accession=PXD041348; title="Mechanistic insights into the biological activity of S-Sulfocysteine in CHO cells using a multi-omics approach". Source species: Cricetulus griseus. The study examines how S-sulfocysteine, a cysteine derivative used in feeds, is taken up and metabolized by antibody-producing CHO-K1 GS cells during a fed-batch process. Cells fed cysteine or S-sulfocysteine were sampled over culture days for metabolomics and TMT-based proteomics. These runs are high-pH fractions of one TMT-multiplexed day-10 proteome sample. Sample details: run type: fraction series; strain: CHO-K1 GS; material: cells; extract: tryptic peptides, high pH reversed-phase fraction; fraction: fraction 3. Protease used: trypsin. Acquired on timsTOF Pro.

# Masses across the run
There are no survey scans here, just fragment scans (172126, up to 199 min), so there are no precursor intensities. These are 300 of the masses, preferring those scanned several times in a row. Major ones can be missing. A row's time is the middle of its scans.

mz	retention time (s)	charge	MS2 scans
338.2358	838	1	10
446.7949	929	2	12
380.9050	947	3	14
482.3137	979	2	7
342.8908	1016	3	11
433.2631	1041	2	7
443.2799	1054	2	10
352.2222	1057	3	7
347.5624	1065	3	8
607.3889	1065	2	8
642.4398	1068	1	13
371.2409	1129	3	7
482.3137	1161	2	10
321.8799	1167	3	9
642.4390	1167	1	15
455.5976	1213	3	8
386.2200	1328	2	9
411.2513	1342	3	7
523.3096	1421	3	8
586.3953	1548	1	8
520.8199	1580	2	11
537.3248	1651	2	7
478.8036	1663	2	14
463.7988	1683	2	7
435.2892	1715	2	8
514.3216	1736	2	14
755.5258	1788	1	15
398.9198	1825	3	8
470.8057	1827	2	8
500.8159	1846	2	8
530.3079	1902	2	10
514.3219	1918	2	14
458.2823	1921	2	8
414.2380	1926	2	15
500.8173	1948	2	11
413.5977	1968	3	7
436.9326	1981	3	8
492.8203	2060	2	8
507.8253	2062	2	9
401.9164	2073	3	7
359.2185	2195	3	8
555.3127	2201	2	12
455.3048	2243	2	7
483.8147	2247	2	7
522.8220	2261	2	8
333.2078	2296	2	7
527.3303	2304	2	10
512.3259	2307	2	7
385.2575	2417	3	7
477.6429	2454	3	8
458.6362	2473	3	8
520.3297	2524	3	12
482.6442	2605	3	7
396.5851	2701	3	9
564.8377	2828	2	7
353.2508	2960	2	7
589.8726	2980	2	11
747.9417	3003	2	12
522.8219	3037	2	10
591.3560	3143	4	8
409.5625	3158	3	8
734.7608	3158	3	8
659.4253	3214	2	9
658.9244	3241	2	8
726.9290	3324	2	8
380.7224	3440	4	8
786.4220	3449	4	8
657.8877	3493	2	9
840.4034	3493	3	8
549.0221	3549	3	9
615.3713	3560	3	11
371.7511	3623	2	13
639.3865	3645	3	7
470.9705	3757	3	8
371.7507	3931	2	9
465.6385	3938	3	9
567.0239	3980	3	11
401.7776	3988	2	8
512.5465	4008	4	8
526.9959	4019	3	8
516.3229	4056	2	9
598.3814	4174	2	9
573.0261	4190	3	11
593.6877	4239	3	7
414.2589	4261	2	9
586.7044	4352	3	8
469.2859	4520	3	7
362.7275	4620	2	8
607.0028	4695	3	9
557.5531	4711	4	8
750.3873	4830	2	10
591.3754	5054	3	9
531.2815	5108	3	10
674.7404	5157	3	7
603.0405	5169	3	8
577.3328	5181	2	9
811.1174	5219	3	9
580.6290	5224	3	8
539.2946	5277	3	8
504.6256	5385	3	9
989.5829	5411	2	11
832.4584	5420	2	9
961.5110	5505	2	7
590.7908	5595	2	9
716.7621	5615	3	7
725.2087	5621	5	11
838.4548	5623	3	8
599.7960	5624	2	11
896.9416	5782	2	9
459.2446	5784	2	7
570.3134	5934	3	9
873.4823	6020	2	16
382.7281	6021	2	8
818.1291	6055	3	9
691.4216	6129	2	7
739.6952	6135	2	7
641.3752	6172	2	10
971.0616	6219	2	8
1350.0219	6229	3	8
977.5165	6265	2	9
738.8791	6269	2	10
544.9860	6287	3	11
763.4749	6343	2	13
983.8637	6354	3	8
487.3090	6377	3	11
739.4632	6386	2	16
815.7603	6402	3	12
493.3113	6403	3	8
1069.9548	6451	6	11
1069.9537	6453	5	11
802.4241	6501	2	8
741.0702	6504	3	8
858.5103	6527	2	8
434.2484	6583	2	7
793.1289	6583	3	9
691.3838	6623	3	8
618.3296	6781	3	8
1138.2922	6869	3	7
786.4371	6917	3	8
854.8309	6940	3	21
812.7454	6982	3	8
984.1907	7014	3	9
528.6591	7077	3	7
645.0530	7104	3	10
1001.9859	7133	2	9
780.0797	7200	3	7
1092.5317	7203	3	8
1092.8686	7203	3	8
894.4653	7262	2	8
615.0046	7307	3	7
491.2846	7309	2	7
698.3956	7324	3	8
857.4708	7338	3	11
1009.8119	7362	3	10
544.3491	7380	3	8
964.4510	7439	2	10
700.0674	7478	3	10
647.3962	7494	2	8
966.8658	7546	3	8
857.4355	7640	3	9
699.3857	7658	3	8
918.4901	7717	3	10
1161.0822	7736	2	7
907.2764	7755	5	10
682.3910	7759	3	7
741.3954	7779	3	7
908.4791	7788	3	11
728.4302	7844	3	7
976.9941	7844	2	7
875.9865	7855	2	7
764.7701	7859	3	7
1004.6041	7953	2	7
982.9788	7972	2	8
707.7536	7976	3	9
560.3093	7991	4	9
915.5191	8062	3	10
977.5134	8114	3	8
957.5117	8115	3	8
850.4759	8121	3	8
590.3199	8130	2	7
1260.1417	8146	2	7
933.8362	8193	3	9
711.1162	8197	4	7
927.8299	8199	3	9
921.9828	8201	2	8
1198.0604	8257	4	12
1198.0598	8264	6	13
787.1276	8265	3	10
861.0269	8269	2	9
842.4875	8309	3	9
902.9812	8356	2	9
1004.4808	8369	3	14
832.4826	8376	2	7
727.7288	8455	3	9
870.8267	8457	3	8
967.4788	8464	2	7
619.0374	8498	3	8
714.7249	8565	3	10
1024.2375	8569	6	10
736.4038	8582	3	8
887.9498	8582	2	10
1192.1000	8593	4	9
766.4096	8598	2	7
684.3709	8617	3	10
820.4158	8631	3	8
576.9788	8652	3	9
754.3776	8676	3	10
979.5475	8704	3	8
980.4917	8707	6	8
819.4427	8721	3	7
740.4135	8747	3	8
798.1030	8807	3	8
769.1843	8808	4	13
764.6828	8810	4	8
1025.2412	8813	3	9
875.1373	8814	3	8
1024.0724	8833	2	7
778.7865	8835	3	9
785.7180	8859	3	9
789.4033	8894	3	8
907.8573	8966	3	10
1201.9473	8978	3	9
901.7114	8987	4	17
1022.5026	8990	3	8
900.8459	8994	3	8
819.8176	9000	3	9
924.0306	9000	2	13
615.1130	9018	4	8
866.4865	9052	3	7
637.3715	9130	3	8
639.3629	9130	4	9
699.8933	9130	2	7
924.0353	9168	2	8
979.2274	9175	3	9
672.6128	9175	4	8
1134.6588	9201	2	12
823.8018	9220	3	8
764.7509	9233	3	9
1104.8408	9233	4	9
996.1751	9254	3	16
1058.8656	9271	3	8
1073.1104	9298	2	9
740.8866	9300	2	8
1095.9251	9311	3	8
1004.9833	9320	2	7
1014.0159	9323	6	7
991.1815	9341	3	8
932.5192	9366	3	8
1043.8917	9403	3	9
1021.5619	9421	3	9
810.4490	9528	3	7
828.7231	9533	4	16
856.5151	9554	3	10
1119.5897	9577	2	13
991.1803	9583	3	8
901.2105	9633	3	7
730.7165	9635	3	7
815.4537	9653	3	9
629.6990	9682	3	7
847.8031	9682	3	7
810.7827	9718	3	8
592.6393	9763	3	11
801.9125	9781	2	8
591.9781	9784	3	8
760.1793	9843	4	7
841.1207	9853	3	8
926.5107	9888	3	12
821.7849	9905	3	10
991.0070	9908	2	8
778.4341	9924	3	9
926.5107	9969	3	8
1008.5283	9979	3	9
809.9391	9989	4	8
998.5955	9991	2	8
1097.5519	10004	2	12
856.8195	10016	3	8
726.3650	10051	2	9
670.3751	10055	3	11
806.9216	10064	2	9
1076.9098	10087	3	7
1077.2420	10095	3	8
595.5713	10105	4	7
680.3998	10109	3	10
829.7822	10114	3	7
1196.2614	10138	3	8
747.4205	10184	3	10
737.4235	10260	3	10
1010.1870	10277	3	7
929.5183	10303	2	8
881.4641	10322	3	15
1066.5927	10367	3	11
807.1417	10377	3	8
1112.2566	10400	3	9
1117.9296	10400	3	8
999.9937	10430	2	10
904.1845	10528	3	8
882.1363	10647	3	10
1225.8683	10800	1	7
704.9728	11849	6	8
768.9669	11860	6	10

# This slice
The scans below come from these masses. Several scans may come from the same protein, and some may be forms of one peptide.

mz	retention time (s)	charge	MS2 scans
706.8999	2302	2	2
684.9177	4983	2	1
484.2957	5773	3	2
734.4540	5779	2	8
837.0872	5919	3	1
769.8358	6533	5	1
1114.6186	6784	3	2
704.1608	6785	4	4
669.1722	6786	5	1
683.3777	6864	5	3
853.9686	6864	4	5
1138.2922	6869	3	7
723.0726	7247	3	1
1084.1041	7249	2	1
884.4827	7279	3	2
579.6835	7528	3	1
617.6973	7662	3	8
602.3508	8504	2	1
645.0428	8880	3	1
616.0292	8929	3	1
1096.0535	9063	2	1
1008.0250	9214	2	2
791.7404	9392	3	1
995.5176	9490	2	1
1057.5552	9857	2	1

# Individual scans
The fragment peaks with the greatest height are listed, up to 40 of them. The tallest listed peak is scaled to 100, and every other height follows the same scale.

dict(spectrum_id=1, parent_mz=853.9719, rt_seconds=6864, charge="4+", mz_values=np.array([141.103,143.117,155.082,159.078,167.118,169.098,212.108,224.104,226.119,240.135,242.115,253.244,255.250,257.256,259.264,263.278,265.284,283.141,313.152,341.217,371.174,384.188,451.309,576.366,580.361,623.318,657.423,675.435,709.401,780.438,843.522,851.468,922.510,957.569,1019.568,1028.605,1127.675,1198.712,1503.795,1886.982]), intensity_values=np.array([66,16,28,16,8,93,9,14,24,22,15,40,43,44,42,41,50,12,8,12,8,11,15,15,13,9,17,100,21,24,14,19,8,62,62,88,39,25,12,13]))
Ranking: {"(tmtpro)-LASVPAGGAVAVSAAPGSAAPAASSAPAAAEEK(tmtpro)": "good, 90%"}
Fragment ions: 580.361 [y(2)], 709.401 [y(3)], 780.438 [y(4)], 851.468 [y(5)], 922.510 [y(6)], 1019.568 [y(7)], 1503.795 [y(13)], 1886.982 [y(18)], 576.366 [b(3)], 675.435 [b(4)], 843.522 [b(6)], 957.569 [b(8)], 1028.605 [b(9)], 1127.675 [b(10)], 1198.712 [b(11)], 657.423 [b(4)-H2O], 141.103 [int. PA-CO], 155.082 [int. PG], 159.078 [int. AS], 169.098 [int. PA], 224.104 [int. PGS-H2O], 226.119 [int. PAG], 240.135 [int. AAP], 242.115 [int. PGS], 283.141 [int. PAGG], 313.152 [int. APGS], 341.217 [int. AVAV], 384.188 [int. PGSAA]

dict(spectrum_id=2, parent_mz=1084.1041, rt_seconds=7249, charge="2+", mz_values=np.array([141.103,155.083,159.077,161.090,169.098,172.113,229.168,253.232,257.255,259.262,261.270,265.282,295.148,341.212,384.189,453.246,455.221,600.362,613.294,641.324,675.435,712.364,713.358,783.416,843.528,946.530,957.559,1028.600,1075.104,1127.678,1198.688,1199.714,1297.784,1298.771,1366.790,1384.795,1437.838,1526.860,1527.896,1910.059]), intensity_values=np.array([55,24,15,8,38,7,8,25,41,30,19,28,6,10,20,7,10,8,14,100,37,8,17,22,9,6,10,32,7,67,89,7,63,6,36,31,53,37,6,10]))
Relative to scan 1, this peptide measures about 1245.66 Da lighter. Shared peaks include scan 1's b(4), b(6), b(8), b(9), b(10) and b(11). Moved by the same mass: that scan's y(18) to 641.324 (y(8) here).
Ranking: {"(tmtpro)-LASVPAGGAVAVSAAPGSAAPAA": "firm, 99%"}
Fragment ions: 161.090 [y(2)], 641.324 [y(8)], 712.364 [y(9)], 675.435 [b(4)], 843.528 [b(6)], 957.559 [b(8)], 1028.600 [b(9)], 1127.678 [b(10)], 1198.688 [b(11)], 1297.784 [b(12)], 1384.795 [b(13)], 1526.860 [b(15)], 1910.059 [b(20)], 1366.790 [b(13)-H2O], 1437.838 [b(14)-H2O], 1075.104 [prec-H2O(2+)], 141.103 [int. PA-CO], 159.077 [int. AS], 169.098 [int. PA], 384.189 [int. PGSAA], 453.246 [int. PAGGAV]

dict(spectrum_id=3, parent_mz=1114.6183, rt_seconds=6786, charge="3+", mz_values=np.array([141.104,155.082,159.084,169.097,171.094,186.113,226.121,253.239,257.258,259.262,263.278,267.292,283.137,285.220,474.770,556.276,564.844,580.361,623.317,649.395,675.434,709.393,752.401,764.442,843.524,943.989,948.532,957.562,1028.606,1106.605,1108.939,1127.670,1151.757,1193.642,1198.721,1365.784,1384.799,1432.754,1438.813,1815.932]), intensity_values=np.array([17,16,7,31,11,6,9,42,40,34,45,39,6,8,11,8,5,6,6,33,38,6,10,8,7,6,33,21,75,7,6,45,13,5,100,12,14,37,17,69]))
Against scan 2, this peptide measures about 1174.64 Da heavier. The peaks in common include scan 2's b(4), b(6), b(8), b(9), b(10) and b(13). Shifted by that mass: that scan's y(8) to 1815.932 (y(17) here).
Ranking: {"(tmtpro)-LASVPAGGAVAVSAAPGSAAPAASSAPAAEEK(tmtpro)": "firm, 99%"}
Fragment ions: 580.361 [y(2)], 709.393 [y(3)], 948.532 [y(6)], 474.770 [y(6)(2+)], 1106.605 [y(8)], 1193.642 [y(9)], 1432.754 [y(12)], 752.401 [y(13)(2+)], 1815.932 [y(17)], 943.989 [y(18)(2+)], 675.434 [b(4)], 843.524 [b(6)], 957.562 [b(8)], 1028.606 [b(9)], 1127.670 [b(10)], 1198.721 [b(11)], 1384.799 [b(13)], 1108.939 [prec-NH3(3+)], 155.082 [int. PG], 169.097 [int. PA], 283.137 [int. PAGG]

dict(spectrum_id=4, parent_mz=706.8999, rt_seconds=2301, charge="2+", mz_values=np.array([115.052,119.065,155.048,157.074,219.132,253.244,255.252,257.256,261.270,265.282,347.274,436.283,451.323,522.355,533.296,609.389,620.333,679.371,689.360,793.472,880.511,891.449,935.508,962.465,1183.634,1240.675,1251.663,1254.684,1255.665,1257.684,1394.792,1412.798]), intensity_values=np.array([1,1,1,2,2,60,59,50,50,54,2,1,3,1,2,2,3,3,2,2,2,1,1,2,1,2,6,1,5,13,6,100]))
Ranking: {"(tmtpro)-GGNSSPSAK(tmtpro)": "good, 85%"}
Fragment ions: 451.323 [y(1)], 522.355 [y(2)], 609.389 [y(3)], 793.472 [y(5)], 880.511 [y(6)], 533.296 [b(3)], 620.333 [b(4)], 891.449 [b(7)], 689.360 [b(5)-H2O], 1412.798 [prec]

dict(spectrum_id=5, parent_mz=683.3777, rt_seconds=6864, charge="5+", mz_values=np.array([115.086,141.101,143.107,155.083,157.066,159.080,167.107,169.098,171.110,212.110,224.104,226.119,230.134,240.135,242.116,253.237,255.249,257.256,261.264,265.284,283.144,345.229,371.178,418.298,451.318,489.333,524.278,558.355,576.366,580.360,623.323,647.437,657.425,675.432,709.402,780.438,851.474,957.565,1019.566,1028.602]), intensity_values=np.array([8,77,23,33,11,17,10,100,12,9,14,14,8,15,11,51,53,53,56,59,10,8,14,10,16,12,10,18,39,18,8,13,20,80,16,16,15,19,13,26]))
Same neutral mass as scan 1, in a different charge state and at about the same time. The peaks in common include scan 1's b(4), b(8), b(9), y(2), y(3), y(4), y(5) and y(7).
Ranking: {"(tmtpro)-LASVPAGGAVAVSAAPGSAAPAASSAPAAAEEK(tmtpro)": "good, 90%"}
Fragment ions: 451.318 [y(1)], 580.360 [y(2)], 709.402 [y(3)], 780.438 [y(4)], 851.474 [y(5)], 1019.566 [y(7)], 418.298 [b(1)], 489.333 [b(2)], 576.366 [b(3)], 675.432 [b(4)], 957.565 [b(8)], 1028.602 [b(9)], 558.355 [b(3)-H2O], 657.425 [b(4)-H2O], 647.437 [a(4)], 226.119 [int. PAG], 240.135 [int. AAP]

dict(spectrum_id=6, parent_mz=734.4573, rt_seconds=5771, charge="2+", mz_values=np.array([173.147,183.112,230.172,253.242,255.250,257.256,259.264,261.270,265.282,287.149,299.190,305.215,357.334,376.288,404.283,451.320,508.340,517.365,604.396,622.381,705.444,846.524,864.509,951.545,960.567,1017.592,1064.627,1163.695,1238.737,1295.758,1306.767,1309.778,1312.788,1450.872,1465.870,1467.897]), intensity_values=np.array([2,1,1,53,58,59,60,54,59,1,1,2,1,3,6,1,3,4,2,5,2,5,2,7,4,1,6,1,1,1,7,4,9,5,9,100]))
Ranking: {"(tmtpro)-VISELNGK(tmtpro)": "good, 90%"}
Fragment ions: 451.320 [y(1)], 508.340 [y(2)], 622.381 [y(3)], 864.509 [y(5)], 951.545 [y(6)], 1064.627 [y(7)], 404.283 [b(1)], 517.365 [b(2)], 604.396 [b(3)], 846.524 [b(5)], 960.567 [b(6)], 1017.592 [b(7)], 376.288 [a(1)], 1467.897 [prec], 305.215 [tag ion]

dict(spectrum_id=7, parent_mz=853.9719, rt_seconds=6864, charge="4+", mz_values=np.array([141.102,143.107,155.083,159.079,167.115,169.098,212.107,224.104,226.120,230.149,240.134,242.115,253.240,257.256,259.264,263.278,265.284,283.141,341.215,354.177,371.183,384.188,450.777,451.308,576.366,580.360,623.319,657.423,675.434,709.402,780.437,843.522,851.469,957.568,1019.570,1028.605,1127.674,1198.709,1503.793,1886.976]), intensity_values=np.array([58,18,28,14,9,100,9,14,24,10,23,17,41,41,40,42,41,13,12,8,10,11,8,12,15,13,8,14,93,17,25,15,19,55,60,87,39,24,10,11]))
Same precursor as scan 1 and at about the same time. Shared peaks include that scan's b(11), y(2), y(3), y(4), y(5), y(7), y(13) and y(18).
Ranking: {"(tmtpro)-LASVPAGGAVAVSAAPGSAAPAASSAPAAAEEK(tmtpro)": "good, 90%"}
Fragment ions: 580.360 [y(2)], 709.402 [y(3)], 780.437 [y(4)], 851.469 [y(5)], 1019.570 [y(7)], 1503.793 [y(13)], 1886.976 [y(18)], 576.366 [b(3)], 675.434 [b(4)], 843.522 [b(6)], 957.568 [b(8)], 1028.605 [b(9)], 1127.674 [b(10)], 1198.709 [b(11)], 657.423 [b(4)-H2O], 141.102 [int. PA-CO], 169.098 [int. PA], 224.104 [int. PGS-H2O], 226.120 [int. PAG], 240.134 [int. AAP], 242.115 [int. PGS], 283.141 [int. PAGG], 341.215 [int. AVAV], 354.177 [int. PAGGA], 384.188 [int. PGSAA]

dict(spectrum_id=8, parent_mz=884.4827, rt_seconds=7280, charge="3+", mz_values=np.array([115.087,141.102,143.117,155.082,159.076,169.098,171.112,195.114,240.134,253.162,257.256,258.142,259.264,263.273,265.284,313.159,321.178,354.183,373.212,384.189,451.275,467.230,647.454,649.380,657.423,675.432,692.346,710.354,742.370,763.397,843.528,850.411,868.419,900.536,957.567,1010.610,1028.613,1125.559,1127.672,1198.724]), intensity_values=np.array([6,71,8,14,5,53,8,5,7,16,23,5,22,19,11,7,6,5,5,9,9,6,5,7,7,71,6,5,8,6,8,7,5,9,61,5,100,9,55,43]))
Against scan 2, the neutral mass is about 484.23 Da heavier. The peaks in common include that scan's b(4), b(6), b(8), b(9) and b(10). Shifted by that mass: that scan's y(8) to 1125.559 (y(14) here).
Ranking: {"(tmtpro)-LASVPAGGAVAVSAAPGSAAPAASSAPAA": "good, 90%"}
Fragment ions: 258.142 [y(3)], 742.370 [y(9)], 1125.559 [y(14)], 675.432 [b(4)], 843.528 [b(6)], 900.536 [b(7)], 957.567 [b(8)], 1028.613 [b(9)], 1127.672 [b(10)], 1198.724 [b(11)], 240.134 [y(3)-H2O], 657.423 [b(4)-H2O], 1010.610 [b(9)-H2O], 141.102 [int. PA-CO], 143.117 [int. AV-CO], 155.082 [int. PG], 159.076 [int. AS], 169.098 [int. PA], 171.112 [int. AV], 384.189 [int. PGSAA]

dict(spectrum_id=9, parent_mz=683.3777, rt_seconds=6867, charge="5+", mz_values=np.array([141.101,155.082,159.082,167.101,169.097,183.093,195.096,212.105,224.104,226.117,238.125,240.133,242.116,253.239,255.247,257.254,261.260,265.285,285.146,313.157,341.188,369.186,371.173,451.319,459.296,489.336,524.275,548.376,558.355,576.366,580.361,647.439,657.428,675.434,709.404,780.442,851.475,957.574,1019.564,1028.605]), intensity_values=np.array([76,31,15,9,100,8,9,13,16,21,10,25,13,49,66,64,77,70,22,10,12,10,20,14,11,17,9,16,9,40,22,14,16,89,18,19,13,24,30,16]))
Same precursor as scan 5 and at about the same time. Shared peaks include scan 5's b(8), b(9), y(1), y(2), y(3), y(4), y(5) and y(7).
Ranking: {"(tmtpro)-LASVPAGGAVAVSAAPGSAAPAASSAPAAAEEK(tmtpro)": "good, 90%"}
Fragment ions: 451.319 [y(1)], 580.361 [y(2)], 709.404 [y(3)], 780.442 [y(4)], 851.475 [y(5)], 1019.564 [y(7)], 489.336 [b(2)], 576.366 [b(3)], 675.434 [b(4)], 957.574 [b(8)], 1028.605 [b(9)], 558.355 [b(3)-H2O], 657.428 [b(4)-H2O], 548.376 [a(3)], 647.439 [a(4)], 226.117 [int. PAG], 240.133 [int. AAP]

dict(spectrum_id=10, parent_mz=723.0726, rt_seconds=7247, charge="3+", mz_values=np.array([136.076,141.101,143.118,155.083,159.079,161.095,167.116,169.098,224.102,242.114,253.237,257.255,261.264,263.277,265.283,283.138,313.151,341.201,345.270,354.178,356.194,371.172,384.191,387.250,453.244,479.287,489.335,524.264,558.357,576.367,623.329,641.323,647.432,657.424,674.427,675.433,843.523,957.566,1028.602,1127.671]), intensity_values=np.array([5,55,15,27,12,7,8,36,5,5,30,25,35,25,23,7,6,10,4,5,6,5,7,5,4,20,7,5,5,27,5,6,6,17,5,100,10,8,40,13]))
Same neutral mass as scan 2, at another charge and at about the same time. Recurring here: scan 2's b(4), b(6), b(8), b(9), b(10) and y(8).
Ranking: {"(tmtpro)-LASVPAGGAVAVSAAPGSAAPAA": "good, 90%"}
Fragment ions: 641.323 [y(8)], 489.335 [b(2)], 576.367 [b(3)], 675.433 [b(4)], 843.523 [b(6)], 957.566 [b(8)], 1028.602 [b(9)], 1127.671 [b(10)], 558.357 [b(3)-H2O], 657.424 [b(4)-H2O], 224.102 [int. PGS-H2O], 242.114 [int. PGS], 283.138 [int. PAGG], 313.151 [int. APGS], 354.178 [int. PAGGA], 453.244 [int. PAGGAV]

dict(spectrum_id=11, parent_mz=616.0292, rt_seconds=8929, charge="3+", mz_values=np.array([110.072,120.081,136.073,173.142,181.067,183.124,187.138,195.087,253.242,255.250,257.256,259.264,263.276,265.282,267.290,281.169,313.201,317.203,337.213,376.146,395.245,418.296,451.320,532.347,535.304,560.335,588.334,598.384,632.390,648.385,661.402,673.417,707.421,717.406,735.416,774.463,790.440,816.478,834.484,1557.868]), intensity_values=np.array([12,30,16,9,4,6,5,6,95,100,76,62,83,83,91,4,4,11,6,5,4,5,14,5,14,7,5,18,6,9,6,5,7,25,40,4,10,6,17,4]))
Ranking: {"(tmtpro)-TELSVVESVFK(tmtpro)": "firm, 99%"}
Fragment ions: 451.320 [y(1)], 598.384 [y(2)], 535.304 [b(2)], 648.385 [b(3)], 735.416 [b(4)], 834.484 [b(5)], 717.406 [b(4)-H2O], 816.478 [b(5)-H2O], 707.421 [a(4)], 120.081 [immonium F]

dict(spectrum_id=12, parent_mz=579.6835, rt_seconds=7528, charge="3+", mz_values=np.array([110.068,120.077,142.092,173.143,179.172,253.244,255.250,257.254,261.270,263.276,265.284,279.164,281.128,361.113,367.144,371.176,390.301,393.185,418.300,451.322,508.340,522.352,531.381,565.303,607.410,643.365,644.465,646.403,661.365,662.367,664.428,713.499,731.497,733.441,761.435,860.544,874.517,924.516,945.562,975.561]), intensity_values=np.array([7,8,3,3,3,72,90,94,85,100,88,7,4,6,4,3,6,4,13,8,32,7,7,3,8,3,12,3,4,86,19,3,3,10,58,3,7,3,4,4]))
Ranking: {"(tmtpro)-IEDVIAQGVGK(tmtpro)": "firm, 99%"}
Fragment ions: 451.322 [y(1)], 508.340 [y(2)], 607.410 [y(3)], 664.428 [y(4)], 418.300 [b(1)], 662.367 [b(3)], 761.435 [b(4)], 874.517 [b(5)], 945.562 [b(6)], 390.301 [a(1)], 733.441 [a(4)]

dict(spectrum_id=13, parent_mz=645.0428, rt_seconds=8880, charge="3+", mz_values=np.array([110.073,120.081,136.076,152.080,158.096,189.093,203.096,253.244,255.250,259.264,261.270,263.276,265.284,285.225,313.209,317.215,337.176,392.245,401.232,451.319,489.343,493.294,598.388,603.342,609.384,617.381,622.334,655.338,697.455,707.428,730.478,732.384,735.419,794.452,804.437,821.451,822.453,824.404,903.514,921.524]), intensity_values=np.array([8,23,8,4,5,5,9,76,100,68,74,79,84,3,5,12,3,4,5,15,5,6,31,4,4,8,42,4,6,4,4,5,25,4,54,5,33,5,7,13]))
Against scan 11, the neutral mass is about 87.04 Da heavier. The peaks in common include scan 11's y(1) and y(2). Shifted by that mass: that scan's b(2) to 622.334 (b(3) here), b(3) to 735.419 (b(4) here), b(4) to 822.453 (b(5) here), b(5) to 921.524 (b(6) here).
Ranking: {"(tmtpro)-STELSVVESVFK(tmtpro)": "firm, 99%"}
Fragment ions: 451.319 [y(1)], 598.388 [y(2)], 697.455 [y(3)], 392.245 [b(1)], 493.294 [b(2)], 622.334 [b(3)], 735.419 [b(4)], 822.453 [b(5)], 921.524 [b(6)], 804.437 [b(5)-H2O], 903.514 [b(6)-H2O], 707.428 [a(4)], 794.452 [a(5)], 120.081 [immonium F]

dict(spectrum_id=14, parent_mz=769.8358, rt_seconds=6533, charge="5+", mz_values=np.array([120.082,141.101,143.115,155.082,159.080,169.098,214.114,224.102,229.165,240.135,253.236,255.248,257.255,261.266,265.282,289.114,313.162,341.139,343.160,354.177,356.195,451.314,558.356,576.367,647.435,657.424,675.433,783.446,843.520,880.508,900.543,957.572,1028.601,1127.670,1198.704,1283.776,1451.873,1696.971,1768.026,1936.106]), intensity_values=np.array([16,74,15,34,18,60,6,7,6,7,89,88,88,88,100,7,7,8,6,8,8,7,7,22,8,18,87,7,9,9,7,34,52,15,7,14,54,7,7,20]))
Compared with scan 1, this peptide measures about 432.28 Da heavier. Shared peaks include scan 1's b(3), b(4), b(6), b(8), b(9), b(10) and b(11). Shifted by that mass: scan 1's y(5) to 1283.776 (y(6) here), y(7) to 1451.873 (y(8) here), y(13) to 1936.106 (y(14) here).
Ranking: {"(tmtpro)-LASVPAGGAVAVSAAPGSAAPAASSAPAAAEEK(tmtpro)K(tmtpro)": "good, 90%"}
Fragment ions: 451.314 [y(1)], 1283.776 [y(6)], 1451.873 [y(8)], 1696.971 [y(11)], 1936.106 [y(14)], 576.367 [b(3)], 675.433 [b(4)], 843.520 [b(6)], 900.543 [b(7)], 957.572 [b(8)], 1028.601 [b(9)], 1127.670 [b(10)], 1198.704 [b(11)], 558.356 [b(3)-H2O], 657.424 [b(4)-H2O], 647.435 [a(4)], 240.135 [int. AAP], 343.160 [int. SSAP], 354.177 [int. PAGGA]

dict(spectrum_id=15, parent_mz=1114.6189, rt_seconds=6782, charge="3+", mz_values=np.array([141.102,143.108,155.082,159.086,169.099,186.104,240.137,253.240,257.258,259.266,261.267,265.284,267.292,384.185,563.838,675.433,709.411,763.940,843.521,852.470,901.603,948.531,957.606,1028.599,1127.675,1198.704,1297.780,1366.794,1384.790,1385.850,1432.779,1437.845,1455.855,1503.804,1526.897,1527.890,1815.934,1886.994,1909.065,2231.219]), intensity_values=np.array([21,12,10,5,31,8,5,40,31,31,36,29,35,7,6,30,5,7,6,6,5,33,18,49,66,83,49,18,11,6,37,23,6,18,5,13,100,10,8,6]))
The same precursor as scan 3 and at about the same time. Shared peaks include scan 3's b(6), b(9), b(10), b(11), b(13), y(6), y(12) and y(17).
Ranking: {"(tmtpro)-LASVPAGGAVAVSAAPGSAAPAASSAPAAEEK(tmtpro)": "good, 90%"}
Fragment ions: 709.411 [y(3)], 948.531 [y(6)], 1432.779 [y(12)], 1503.804 [y(13)], 1815.934 [y(17)], 1886.994 [y(18)], 675.433 [b(4)], 843.521 [b(6)], 1028.599 [b(9)], 1127.675 [b(10)], 1198.704 [b(11)], 1297.780 [b(12)], 1384.790 [b(13)], 1455.855 [b(14)], 1526.897 [b(15)], 1366.794 [b(13)-H2O], 1437.845 [b(14)-H2O], 141.102 [int. PA-CO], 155.082 [int. PG], 169.099 [int. PA], 384.185 [int. PGSAA]

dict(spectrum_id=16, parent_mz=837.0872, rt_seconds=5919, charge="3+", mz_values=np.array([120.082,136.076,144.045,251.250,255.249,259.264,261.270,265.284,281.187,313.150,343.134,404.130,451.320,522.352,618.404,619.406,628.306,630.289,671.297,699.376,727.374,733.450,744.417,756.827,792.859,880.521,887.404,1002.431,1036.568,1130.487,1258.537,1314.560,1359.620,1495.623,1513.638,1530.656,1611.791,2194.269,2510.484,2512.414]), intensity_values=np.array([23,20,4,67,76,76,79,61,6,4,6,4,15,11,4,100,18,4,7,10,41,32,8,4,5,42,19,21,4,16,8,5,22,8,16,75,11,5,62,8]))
Ranking: {"(tmtpro)-C(cam)YVC(cam)DQQTNGVFNPAK(tmtpro)": "firm, 99%"}
Fragment ions: 451.320 [y(1)], 522.352 [y(2)], 619.406 [y(3)], 733.450 [y(4)], 880.521 [y(5)], 628.306 [b(2)], 727.374 [b(3)], 887.404 [b(4)], 1002.431 [b(5)], 1130.487 [b(6)], 1258.537 [b(7)], 1530.656 [b(10)], 1513.638 [b(10)-NH3], 699.376 [a(3)], 120.082 [immonium F], 136.076 [immonium Y]

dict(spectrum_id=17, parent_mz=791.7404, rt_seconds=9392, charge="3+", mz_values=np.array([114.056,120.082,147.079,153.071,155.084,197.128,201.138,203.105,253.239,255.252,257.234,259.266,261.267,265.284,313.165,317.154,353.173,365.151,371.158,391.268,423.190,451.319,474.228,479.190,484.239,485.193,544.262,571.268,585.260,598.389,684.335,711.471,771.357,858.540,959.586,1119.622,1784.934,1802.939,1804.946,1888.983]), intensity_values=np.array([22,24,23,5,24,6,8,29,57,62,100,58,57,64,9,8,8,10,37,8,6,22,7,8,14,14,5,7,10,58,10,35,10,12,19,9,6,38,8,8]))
Ranking: {"(ac)-AEQLSPGSSAGQVC(cam)TFLFK(tmtpro)": "firm, 99%"}
Fragment ions: 451.319 [y(1)], 598.389 [y(2)], 711.471 [y(3)], 858.540 [y(4)], 959.586 [y(5)], 1119.622 [y(6)], 1802.939 [y(14)], 114.056 [b(1)], 371.158 [b(3)], 484.239 [b(4)], 571.268 [b(5)], 1784.934 [y(14)-H2O], 120.082 [immonium F]

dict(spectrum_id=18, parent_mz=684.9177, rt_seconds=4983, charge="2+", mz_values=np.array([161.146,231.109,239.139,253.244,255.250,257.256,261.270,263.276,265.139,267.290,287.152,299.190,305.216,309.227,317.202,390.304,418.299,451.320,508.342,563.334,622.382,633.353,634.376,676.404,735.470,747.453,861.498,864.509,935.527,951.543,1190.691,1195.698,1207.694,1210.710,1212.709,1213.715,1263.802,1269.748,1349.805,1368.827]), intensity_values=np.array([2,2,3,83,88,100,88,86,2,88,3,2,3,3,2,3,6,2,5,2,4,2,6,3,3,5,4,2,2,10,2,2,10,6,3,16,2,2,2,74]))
Against scan 6, this peptide measures about 99.08 Da lighter. Shared peaks include that scan's y(1), y(2), y(3), y(5) and y(6). Shifted by that mass: that scan's b(5) to 747.453 (b(4) here), b(6) to 861.498 (b(5) here).
Ranking: {"(tmtpro)-ISELNGK(tmtpro)": "good, 90%"}
Fragment ions: 451.320 [y(1)], 508.342 [y(2)], 622.382 [y(3)], 735.470 [y(4)], 864.509 [y(5)], 951.543 [y(6)], 418.299 [b(1)], 634.376 [b(3)], 747.453 [b(4)], 861.498 [b(5)], 390.304 [a(1)], 676.404 [prec-NH3(2+)], 1368.827 [prec], 305.216 [tag ion]

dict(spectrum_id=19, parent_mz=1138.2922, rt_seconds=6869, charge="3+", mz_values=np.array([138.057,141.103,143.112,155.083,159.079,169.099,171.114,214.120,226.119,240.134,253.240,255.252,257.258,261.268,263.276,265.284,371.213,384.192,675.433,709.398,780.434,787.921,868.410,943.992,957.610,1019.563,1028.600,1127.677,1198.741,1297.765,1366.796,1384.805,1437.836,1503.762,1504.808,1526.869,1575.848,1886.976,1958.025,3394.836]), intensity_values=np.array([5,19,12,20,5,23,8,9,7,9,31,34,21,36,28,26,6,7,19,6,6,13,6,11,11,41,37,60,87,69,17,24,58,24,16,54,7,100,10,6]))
Same neutral mass as scan 5, in a different charge state and at about the same time. Shared peaks include scan 5's b(4), b(9), y(3), y(4) and y(7).
Ranking: {"(tmtpro)-LASVPAGGAVAVSAAPGSAAPAASSAPAAAEEK(tmtpro)": "good, 90%"}
Fragment ions: 709.398 [y(3)], 780.434 [y(4)], 1019.563 [y(7)], 787.921 [y(14)(2+)], 1886.976 [y(18)], 943.992 [y(18)(2+)], 1958.025 [y(19)], 675.433 [b(4)], 1028.600 [b(9)], 1127.677 [b(10)], 1297.765 [b(12)], 1384.805 [b(13)], 1526.869 [b(15)], 1366.796 [b(13)-H2O], 1437.836 [b(14)-H2O], 226.119 [int. PAG], 240.134 [int. AAP]

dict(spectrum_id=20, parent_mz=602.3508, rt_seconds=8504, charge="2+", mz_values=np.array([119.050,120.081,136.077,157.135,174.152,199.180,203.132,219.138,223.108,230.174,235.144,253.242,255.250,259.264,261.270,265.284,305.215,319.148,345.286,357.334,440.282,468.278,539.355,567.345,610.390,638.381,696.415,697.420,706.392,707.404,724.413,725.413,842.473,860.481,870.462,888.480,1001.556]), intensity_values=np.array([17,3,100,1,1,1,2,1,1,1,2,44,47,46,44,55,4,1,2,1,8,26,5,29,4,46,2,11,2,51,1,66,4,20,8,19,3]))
Ranking: {"(tmtpro)-YVASYLLA": "firm, 98%"}
Fragment ions: 468.278 [b(1)], 567.345 [b(2)], 638.381 [b(3)], 725.413 [b(4)], 888.480 [b(5)], 1001.556 [b(6)], 707.404 [b(4)-H2O], 870.462 [b(5)-H2O], 440.282 [a(1)], 539.355 [a(2)], 610.390 [a(3)], 697.420 [a(4)], 860.481 [a(5)], 136.077 [immonium Y], 305.215 [tag ion]

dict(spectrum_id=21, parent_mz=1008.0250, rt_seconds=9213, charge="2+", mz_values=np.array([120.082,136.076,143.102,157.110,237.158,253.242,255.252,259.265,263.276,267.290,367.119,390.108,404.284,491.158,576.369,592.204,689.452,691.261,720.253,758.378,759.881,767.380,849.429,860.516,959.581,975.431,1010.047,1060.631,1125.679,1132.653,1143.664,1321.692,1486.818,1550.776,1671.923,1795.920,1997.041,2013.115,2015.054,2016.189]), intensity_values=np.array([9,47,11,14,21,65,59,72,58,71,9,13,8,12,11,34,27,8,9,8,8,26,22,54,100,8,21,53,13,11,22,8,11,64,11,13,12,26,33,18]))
Ranking: {"(tmtpro)-LSALGNVTTC(cam)NDYVAL": "good, 90%"}
Fragment ions: 576.369 [b(3)], 689.452 [b(4)], 860.516 [b(6)], 959.581 [b(7)], 1060.631 [b(8)], 1550.776 [b(12)], 1143.664 [b(9)-H2O], 2015.054 [prec], 390.108 [int. C(cam)ND], 491.158 [int. TC(cam)ND], 136.076 [immonium Y]

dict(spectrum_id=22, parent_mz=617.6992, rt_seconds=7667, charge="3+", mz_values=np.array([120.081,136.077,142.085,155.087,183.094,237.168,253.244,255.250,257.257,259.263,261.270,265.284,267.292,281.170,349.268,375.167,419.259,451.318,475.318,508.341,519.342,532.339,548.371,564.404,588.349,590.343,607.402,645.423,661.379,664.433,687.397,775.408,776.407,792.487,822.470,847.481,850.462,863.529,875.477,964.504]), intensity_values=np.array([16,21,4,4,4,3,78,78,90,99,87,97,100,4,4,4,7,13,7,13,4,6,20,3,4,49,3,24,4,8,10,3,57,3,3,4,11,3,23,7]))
Relative to scan 12, the neutral mass is about 114.05 Da heavier. The peaks in common include that scan's y(1), y(2), y(3) and y(4). Moved by the same mass: scan 12's b(1) to 532.339 (b(2) here), b(3) to 776.407 (b(4) here), b(4) to 875.477 (b(5) here).
Ranking: {"(tmtpro)-NIEDVIAQGVGK(tmtpro)": "good, 90%"}
Fragment ions: 451.318 [y(1)], 508.341 [y(2)], 607.402 [y(3)], 664.433 [y(4)], 792.487 [y(5)], 863.529 [y(6)], 419.259 [b(1)], 532.339 [b(2)], 661.379 [b(3)], 776.407 [b(4)], 875.477 [b(5)], 847.481 [a(5)]
Further peaks fit a co-eluting peptide: (tmtpro)-GLDPYNMLPPK(tmtpro) (3+), giving 475.318 [b(2)], 548.371 [y(2)], 590.343 [b(3)], 645.423 [y(3)], 687.397 [b(4)], 850.462 [b(5)], 964.504 [b(6)]

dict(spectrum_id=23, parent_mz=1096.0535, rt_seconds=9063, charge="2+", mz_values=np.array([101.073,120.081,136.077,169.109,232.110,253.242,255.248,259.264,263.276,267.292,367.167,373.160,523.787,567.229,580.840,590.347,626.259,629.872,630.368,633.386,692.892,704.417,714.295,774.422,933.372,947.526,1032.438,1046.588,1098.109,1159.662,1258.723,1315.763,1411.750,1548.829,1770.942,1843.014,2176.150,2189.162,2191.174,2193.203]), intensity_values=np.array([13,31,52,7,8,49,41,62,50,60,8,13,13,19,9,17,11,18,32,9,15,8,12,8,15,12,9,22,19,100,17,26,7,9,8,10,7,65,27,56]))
Ranking: {"(tmtpro)-QTVADQVLVGSYC(cam)VFSN": "firm, 99%"}
Fragment ions: 367.167 [y(3)], 626.259 [y(5)], 933.372 [y(8)], 1032.438 [y(9)], 633.386 [b(3)], 704.417 [b(4)], 947.526 [b(6)], 1046.588 [b(7)], 1159.662 [b(8)], 1258.723 [b(9)], 1315.763 [b(10)], 1548.829 [b(12)-NH3], 120.081 [immonium F], 136.077 [immonium Y]

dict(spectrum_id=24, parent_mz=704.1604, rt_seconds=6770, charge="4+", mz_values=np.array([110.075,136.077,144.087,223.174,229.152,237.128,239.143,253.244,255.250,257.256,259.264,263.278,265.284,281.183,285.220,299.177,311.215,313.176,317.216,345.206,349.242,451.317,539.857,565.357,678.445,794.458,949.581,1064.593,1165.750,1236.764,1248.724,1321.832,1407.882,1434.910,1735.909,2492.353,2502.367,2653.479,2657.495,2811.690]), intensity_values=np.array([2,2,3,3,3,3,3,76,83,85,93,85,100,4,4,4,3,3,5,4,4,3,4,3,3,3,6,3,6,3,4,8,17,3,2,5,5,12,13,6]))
Ranking: {"(tmtpro)-K(tmtpro)ILDSVGIEADDDRLNK(tmtpro)": "good, 90%"}
Fragment ions: 451.317 [y(1)], 565.357 [y(2)], 678.445 [y(3)], 949.581 [y(5)], 1064.593 [y(6)], 1735.909 [y(13)], 539.857 [b(4)(2+)], 1165.750 [b(5)], 1321.832 [b(7)], 1434.910 [b(8)]

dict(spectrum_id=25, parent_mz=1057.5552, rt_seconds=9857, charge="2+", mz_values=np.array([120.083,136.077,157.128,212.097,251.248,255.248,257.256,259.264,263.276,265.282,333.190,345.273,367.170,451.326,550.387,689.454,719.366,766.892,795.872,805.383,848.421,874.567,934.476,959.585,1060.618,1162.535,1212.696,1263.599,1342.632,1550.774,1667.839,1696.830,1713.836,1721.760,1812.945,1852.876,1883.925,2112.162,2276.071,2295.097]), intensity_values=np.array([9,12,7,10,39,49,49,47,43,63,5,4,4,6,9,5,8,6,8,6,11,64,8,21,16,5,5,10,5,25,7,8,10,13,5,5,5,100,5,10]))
Relative to scan 21, this peptide measures about 99.06 Da heavier. Shared peaks include that scan's b(4), b(7), b(8) and b(12).
Ranking: {"(tmtpro)-LSALGNVTTC(cam)NDYVALV": "good, 85%"}
Fragment ions: 1696.830 [y(16)], 689.454 [b(4)], 959.585 [b(7)], 1060.618 [b(8)], 1550.774 [b(12)], 1713.836 [b(13)], 1812.945 [b(14)], 1883.925 [b(15)], 136.077 [immonium Y]

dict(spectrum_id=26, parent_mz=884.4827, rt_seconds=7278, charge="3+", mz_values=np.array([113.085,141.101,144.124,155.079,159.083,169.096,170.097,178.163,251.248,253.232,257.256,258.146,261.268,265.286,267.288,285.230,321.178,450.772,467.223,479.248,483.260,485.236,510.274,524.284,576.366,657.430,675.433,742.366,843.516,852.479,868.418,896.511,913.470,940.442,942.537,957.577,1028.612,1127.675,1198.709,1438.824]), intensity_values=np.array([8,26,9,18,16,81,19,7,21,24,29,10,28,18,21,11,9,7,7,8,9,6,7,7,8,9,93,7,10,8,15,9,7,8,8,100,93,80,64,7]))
The same precursor as scan 8 and at about the same time. Shared peaks include scan 8's b(4), b(6), b(8), b(9), b(10), b(11), y(3) and y(9).
Ranking: {"(tmtpro)-LASVPAGGAVAVSAAPGSAAPAASSAPAA": "good, 90%"}
Fragment ions: 258.146 [y(3)], 742.366 [y(9)], 576.366 [b(3)], 675.433 [b(4)], 843.516 [b(6)], 957.577 [b(8)], 1028.612 [b(9)], 1127.675 [b(10)], 1198.709 [b(11)], 485.236 [y(6)-H2O], 657.430 [b(4)-H2O], 141.101 [int. PA-CO], 169.096 [int. PA], 170.097 [int. PA iso1]

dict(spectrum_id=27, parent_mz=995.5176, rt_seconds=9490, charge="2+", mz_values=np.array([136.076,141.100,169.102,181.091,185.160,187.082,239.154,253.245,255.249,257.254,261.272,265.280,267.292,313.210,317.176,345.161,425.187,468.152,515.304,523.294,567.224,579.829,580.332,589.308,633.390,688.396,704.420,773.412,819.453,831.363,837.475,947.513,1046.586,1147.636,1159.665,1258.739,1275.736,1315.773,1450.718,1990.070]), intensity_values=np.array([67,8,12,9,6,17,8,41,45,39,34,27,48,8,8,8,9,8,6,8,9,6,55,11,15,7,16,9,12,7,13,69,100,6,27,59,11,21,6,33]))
Relative to scan 23, the neutral mass is about 201.07 Da lighter. Recurring here: that scan's b(3), b(4), b(6), b(7), b(8), b(9) and b(10). Shifted by that mass: that scan's y(5) to 425.187 (y(3) here), y(9) to 831.363 (y(7) here).
Ranking: {"(tmtpro)-QTVADQVLVGSYC(cam)VF": "firm, 99%"}
Fragment ions: 425.187 [y(3)], 831.363 [y(7)], 633.390 [b(3)], 704.420 [b(4)], 819.453 [b(5)], 947.513 [b(6)], 1046.586 [b(7)], 1159.665 [b(8)], 1258.739 [b(9)], 1315.773 [b(10)], 468.152 [int. GSYC(cam)], 136.076 [immonium Y]

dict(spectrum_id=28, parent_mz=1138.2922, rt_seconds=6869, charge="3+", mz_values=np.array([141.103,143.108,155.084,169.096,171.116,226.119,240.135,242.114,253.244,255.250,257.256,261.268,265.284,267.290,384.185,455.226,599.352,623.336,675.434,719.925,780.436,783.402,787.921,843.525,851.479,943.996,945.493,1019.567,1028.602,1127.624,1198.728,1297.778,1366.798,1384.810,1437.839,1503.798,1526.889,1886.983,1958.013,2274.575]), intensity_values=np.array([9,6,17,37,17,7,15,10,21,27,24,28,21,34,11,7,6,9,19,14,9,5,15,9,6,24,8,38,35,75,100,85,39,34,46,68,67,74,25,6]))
Same precursor as scan 19 and at about the same time. The peaks in common include that scan's b(13), b(15), y(4), y(7), y(14)(2+), y(18), y(18)(2+) and y(19).
Ranking: {"(tmtpro)-LASVPAGGAVAVSAAPGSAAPAASSAPAAAEEK(tmtpro)": "good, 90%"}
Fragment ions: 780.436 [y(4)], 851.479 [y(5)], 1019.567 [y(7)], 1503.798 [y(13)], 787.921 [y(14)(2+)], 1886.983 [y(18)], 943.996 [y(18)(2+)], 1958.013 [y(19)], 675.434 [b(4)], 843.525 [b(6)], 1028.602 [b(9)], 1297.778 [b(12)], 1384.810 [b(13)], 1526.889 [b(15)], 1366.798 [b(13)-H2O], 1437.839 [b(14)-H2O], 141.103 [int. PA-CO], 169.096 [int. PA], 226.119 [int. PAG], 240.135 [int. AAP], 242.114 [int. PGS], 384.185 [int. PGSAA]

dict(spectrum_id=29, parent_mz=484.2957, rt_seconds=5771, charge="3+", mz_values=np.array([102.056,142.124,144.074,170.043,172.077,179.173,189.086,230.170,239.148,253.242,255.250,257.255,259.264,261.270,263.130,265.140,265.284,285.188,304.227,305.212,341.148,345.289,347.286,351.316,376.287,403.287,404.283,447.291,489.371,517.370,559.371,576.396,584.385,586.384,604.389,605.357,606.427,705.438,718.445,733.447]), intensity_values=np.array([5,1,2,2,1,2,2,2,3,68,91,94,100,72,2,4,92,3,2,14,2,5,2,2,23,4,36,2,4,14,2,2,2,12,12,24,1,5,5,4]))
Against scan 6, this peptide measures about 17.03 Da lighter. Recurring here: scan 6's b(1), b(2) and b(3). Shifted by that mass: that scan's y(3) to 605.357.
Ranking: {"(tmtpro)-VISELN(-nh3)GK(tmtpro)": "fair, 65%"}
Fragment ions: 605.357 [y(3)], 718.445 [y(4)], 404.283 [b(1)], 517.370 [b(2)], 604.389 [b(3)], 733.447 [b(4)], 586.384 [b(3)-H2O], 376.287 [a(1)], 489.371 [a(2)], 576.396 [a(3)], 102.056 [immonium E]

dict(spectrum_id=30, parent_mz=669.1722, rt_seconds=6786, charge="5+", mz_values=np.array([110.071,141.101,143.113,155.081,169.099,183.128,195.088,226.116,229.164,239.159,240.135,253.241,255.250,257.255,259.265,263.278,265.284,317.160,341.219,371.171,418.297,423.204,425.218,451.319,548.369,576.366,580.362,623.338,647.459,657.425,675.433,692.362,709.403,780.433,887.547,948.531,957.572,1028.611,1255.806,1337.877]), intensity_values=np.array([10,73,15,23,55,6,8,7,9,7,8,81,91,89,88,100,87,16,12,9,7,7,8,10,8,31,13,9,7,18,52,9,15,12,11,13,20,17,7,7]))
The same neutral mass as scan 3, at another charge and at about the same time. Recurring here: scan 3's b(4), b(8), b(9), y(2), y(3) and y(6).
Ranking: {"(tmtpro)-LASVPAGGAVAVSAAPGSAAPAASSAPAAEEK(tmtpro)": "good, 90%"}
Fragment ions: 451.319 [y(1)], 580.362 [y(2)], 709.403 [y(3)], 780.433 [y(4)], 948.531 [y(6)], 418.297 [b(1)], 576.366 [b(3)], 675.433 [b(4)], 957.572 [b(8)], 1028.611 [b(9)], 657.425 [b(4)-H2O], 548.369 [a(3)], 226.116 [int. PAG], 240.135 [int. AAP], 341.219 [int. AVAV]

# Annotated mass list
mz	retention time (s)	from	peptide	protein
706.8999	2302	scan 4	(tmtpro)-GGNSSPSAK(tmtpro)	Rplp2
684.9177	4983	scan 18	(tmtpro)-ISELNGK(tmtpro)	Rplp2
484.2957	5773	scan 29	(tmtpro)-VISELN(-nh3)GK(tmtpro) (uncertain)	Rplp2, if the peptide is right
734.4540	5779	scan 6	(tmtpro)-VISELNGK(tmtpro)	Rplp2
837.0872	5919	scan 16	(tmtpro)-C(cam)YVC(cam)DQQTNGVFNPAK(tmtpro)	Rnf113a
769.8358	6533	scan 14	(tmtpro)-LASVPAGGAVAVSAAPGSAAPAASSAPAAAEEK(tmtpro)K(tmtpro)	Rplp2
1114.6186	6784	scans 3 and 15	(tmtpro)-LASVPAGGAVAVSAAPGSAAPAASSAPAAEEK(tmtpro)	a variant or close relative of Rplp2
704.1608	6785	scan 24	(tmtpro)-K(tmtpro)ILDSVGIEADDDRLNK(tmtpro)	Rplp2
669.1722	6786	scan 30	(tmtpro)-LASVPAGGAVAVSAAPGSAAPAASSAPAAEEK(tmtpro)	a variant or close relative of Rplp2
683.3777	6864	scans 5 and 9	(tmtpro)-LASVPAGGAVAVSAAPGSAAPAASSAPAAAEEK(tmtpro)	Rplp2
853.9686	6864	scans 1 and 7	(tmtpro)-LASVPAGGAVAVSAAPGSAAPAASSAPAAAEEK(tmtpro)	Rplp2
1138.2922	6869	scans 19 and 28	(tmtpro)-LASVPAGGAVAVSAAPGSAAPAASSAPAAAEEK(tmtpro)	Rplp2
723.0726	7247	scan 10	(tmtpro)-LASVPAGGAVAVSAAPGSAAPAA	Rplp2
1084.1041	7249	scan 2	(tmtpro)-LASVPAGGAVAVSAAPGSAAPAA	Rplp2
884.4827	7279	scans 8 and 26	(tmtpro)-LASVPAGGAVAVSAAPGSAAPAASSAPAA	Rplp2
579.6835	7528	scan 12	(tmtpro)-IEDVIAQGVGK(tmtpro)	Rplp2
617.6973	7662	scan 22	(tmtpro)-NIEDVIAQGVGK(tmtpro)	Rplp2
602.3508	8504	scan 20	(tmtpro)-YVASYLLA	Rplp2
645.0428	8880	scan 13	(tmtpro)-STELSVVESVFK(tmtpro)	Eif6
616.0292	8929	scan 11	(tmtpro)-TELSVVESVFK(tmtpro)	Eif6
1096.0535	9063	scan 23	(tmtpro)-QTVADQVLVGSYC(cam)VFSN	Eif6
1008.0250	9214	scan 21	(tmtpro)-LSALGNVTTC(cam)NDYVAL	Eif6
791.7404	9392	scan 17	(ac)-AEQLSPGSSAGQVC(cam)TFLFK(tmtpro)	Rnf113a
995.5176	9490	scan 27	(tmtpro)-QTVADQVLVGSYC(cam)VF	Eif6
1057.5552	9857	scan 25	(tmtpro)-LSALGNVTTC(cam)NDYVALV	Eif6

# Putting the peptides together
- Scans 1, 2, 3, 4, 5, 6, 7, 8, 9, 10, 12, 14, 15, 18, 19, 20, 22, 24, 26, 28 and 30: 12 peptides of Large ribosomal subunit protein P2 (Rplp2, G3I3H2) or of its close relatives. Scan 29 may belong here too.
- Scans 11, 13, 21, 23, 25 and 27: 6 peptides of Eukaryotic translation initiation factor 6 (Eif6, G3HAQ2). These scans cover residues 101-117, 140-156 and 212-223 of its 245 residues.
- Scans 16 and 17: 2 peptides of E3 ubiquitin-protein ligase RNF113A (Rnf113a, A0A061HY55). These scans cover residues 2-20 and 294-309 of its 342 residues.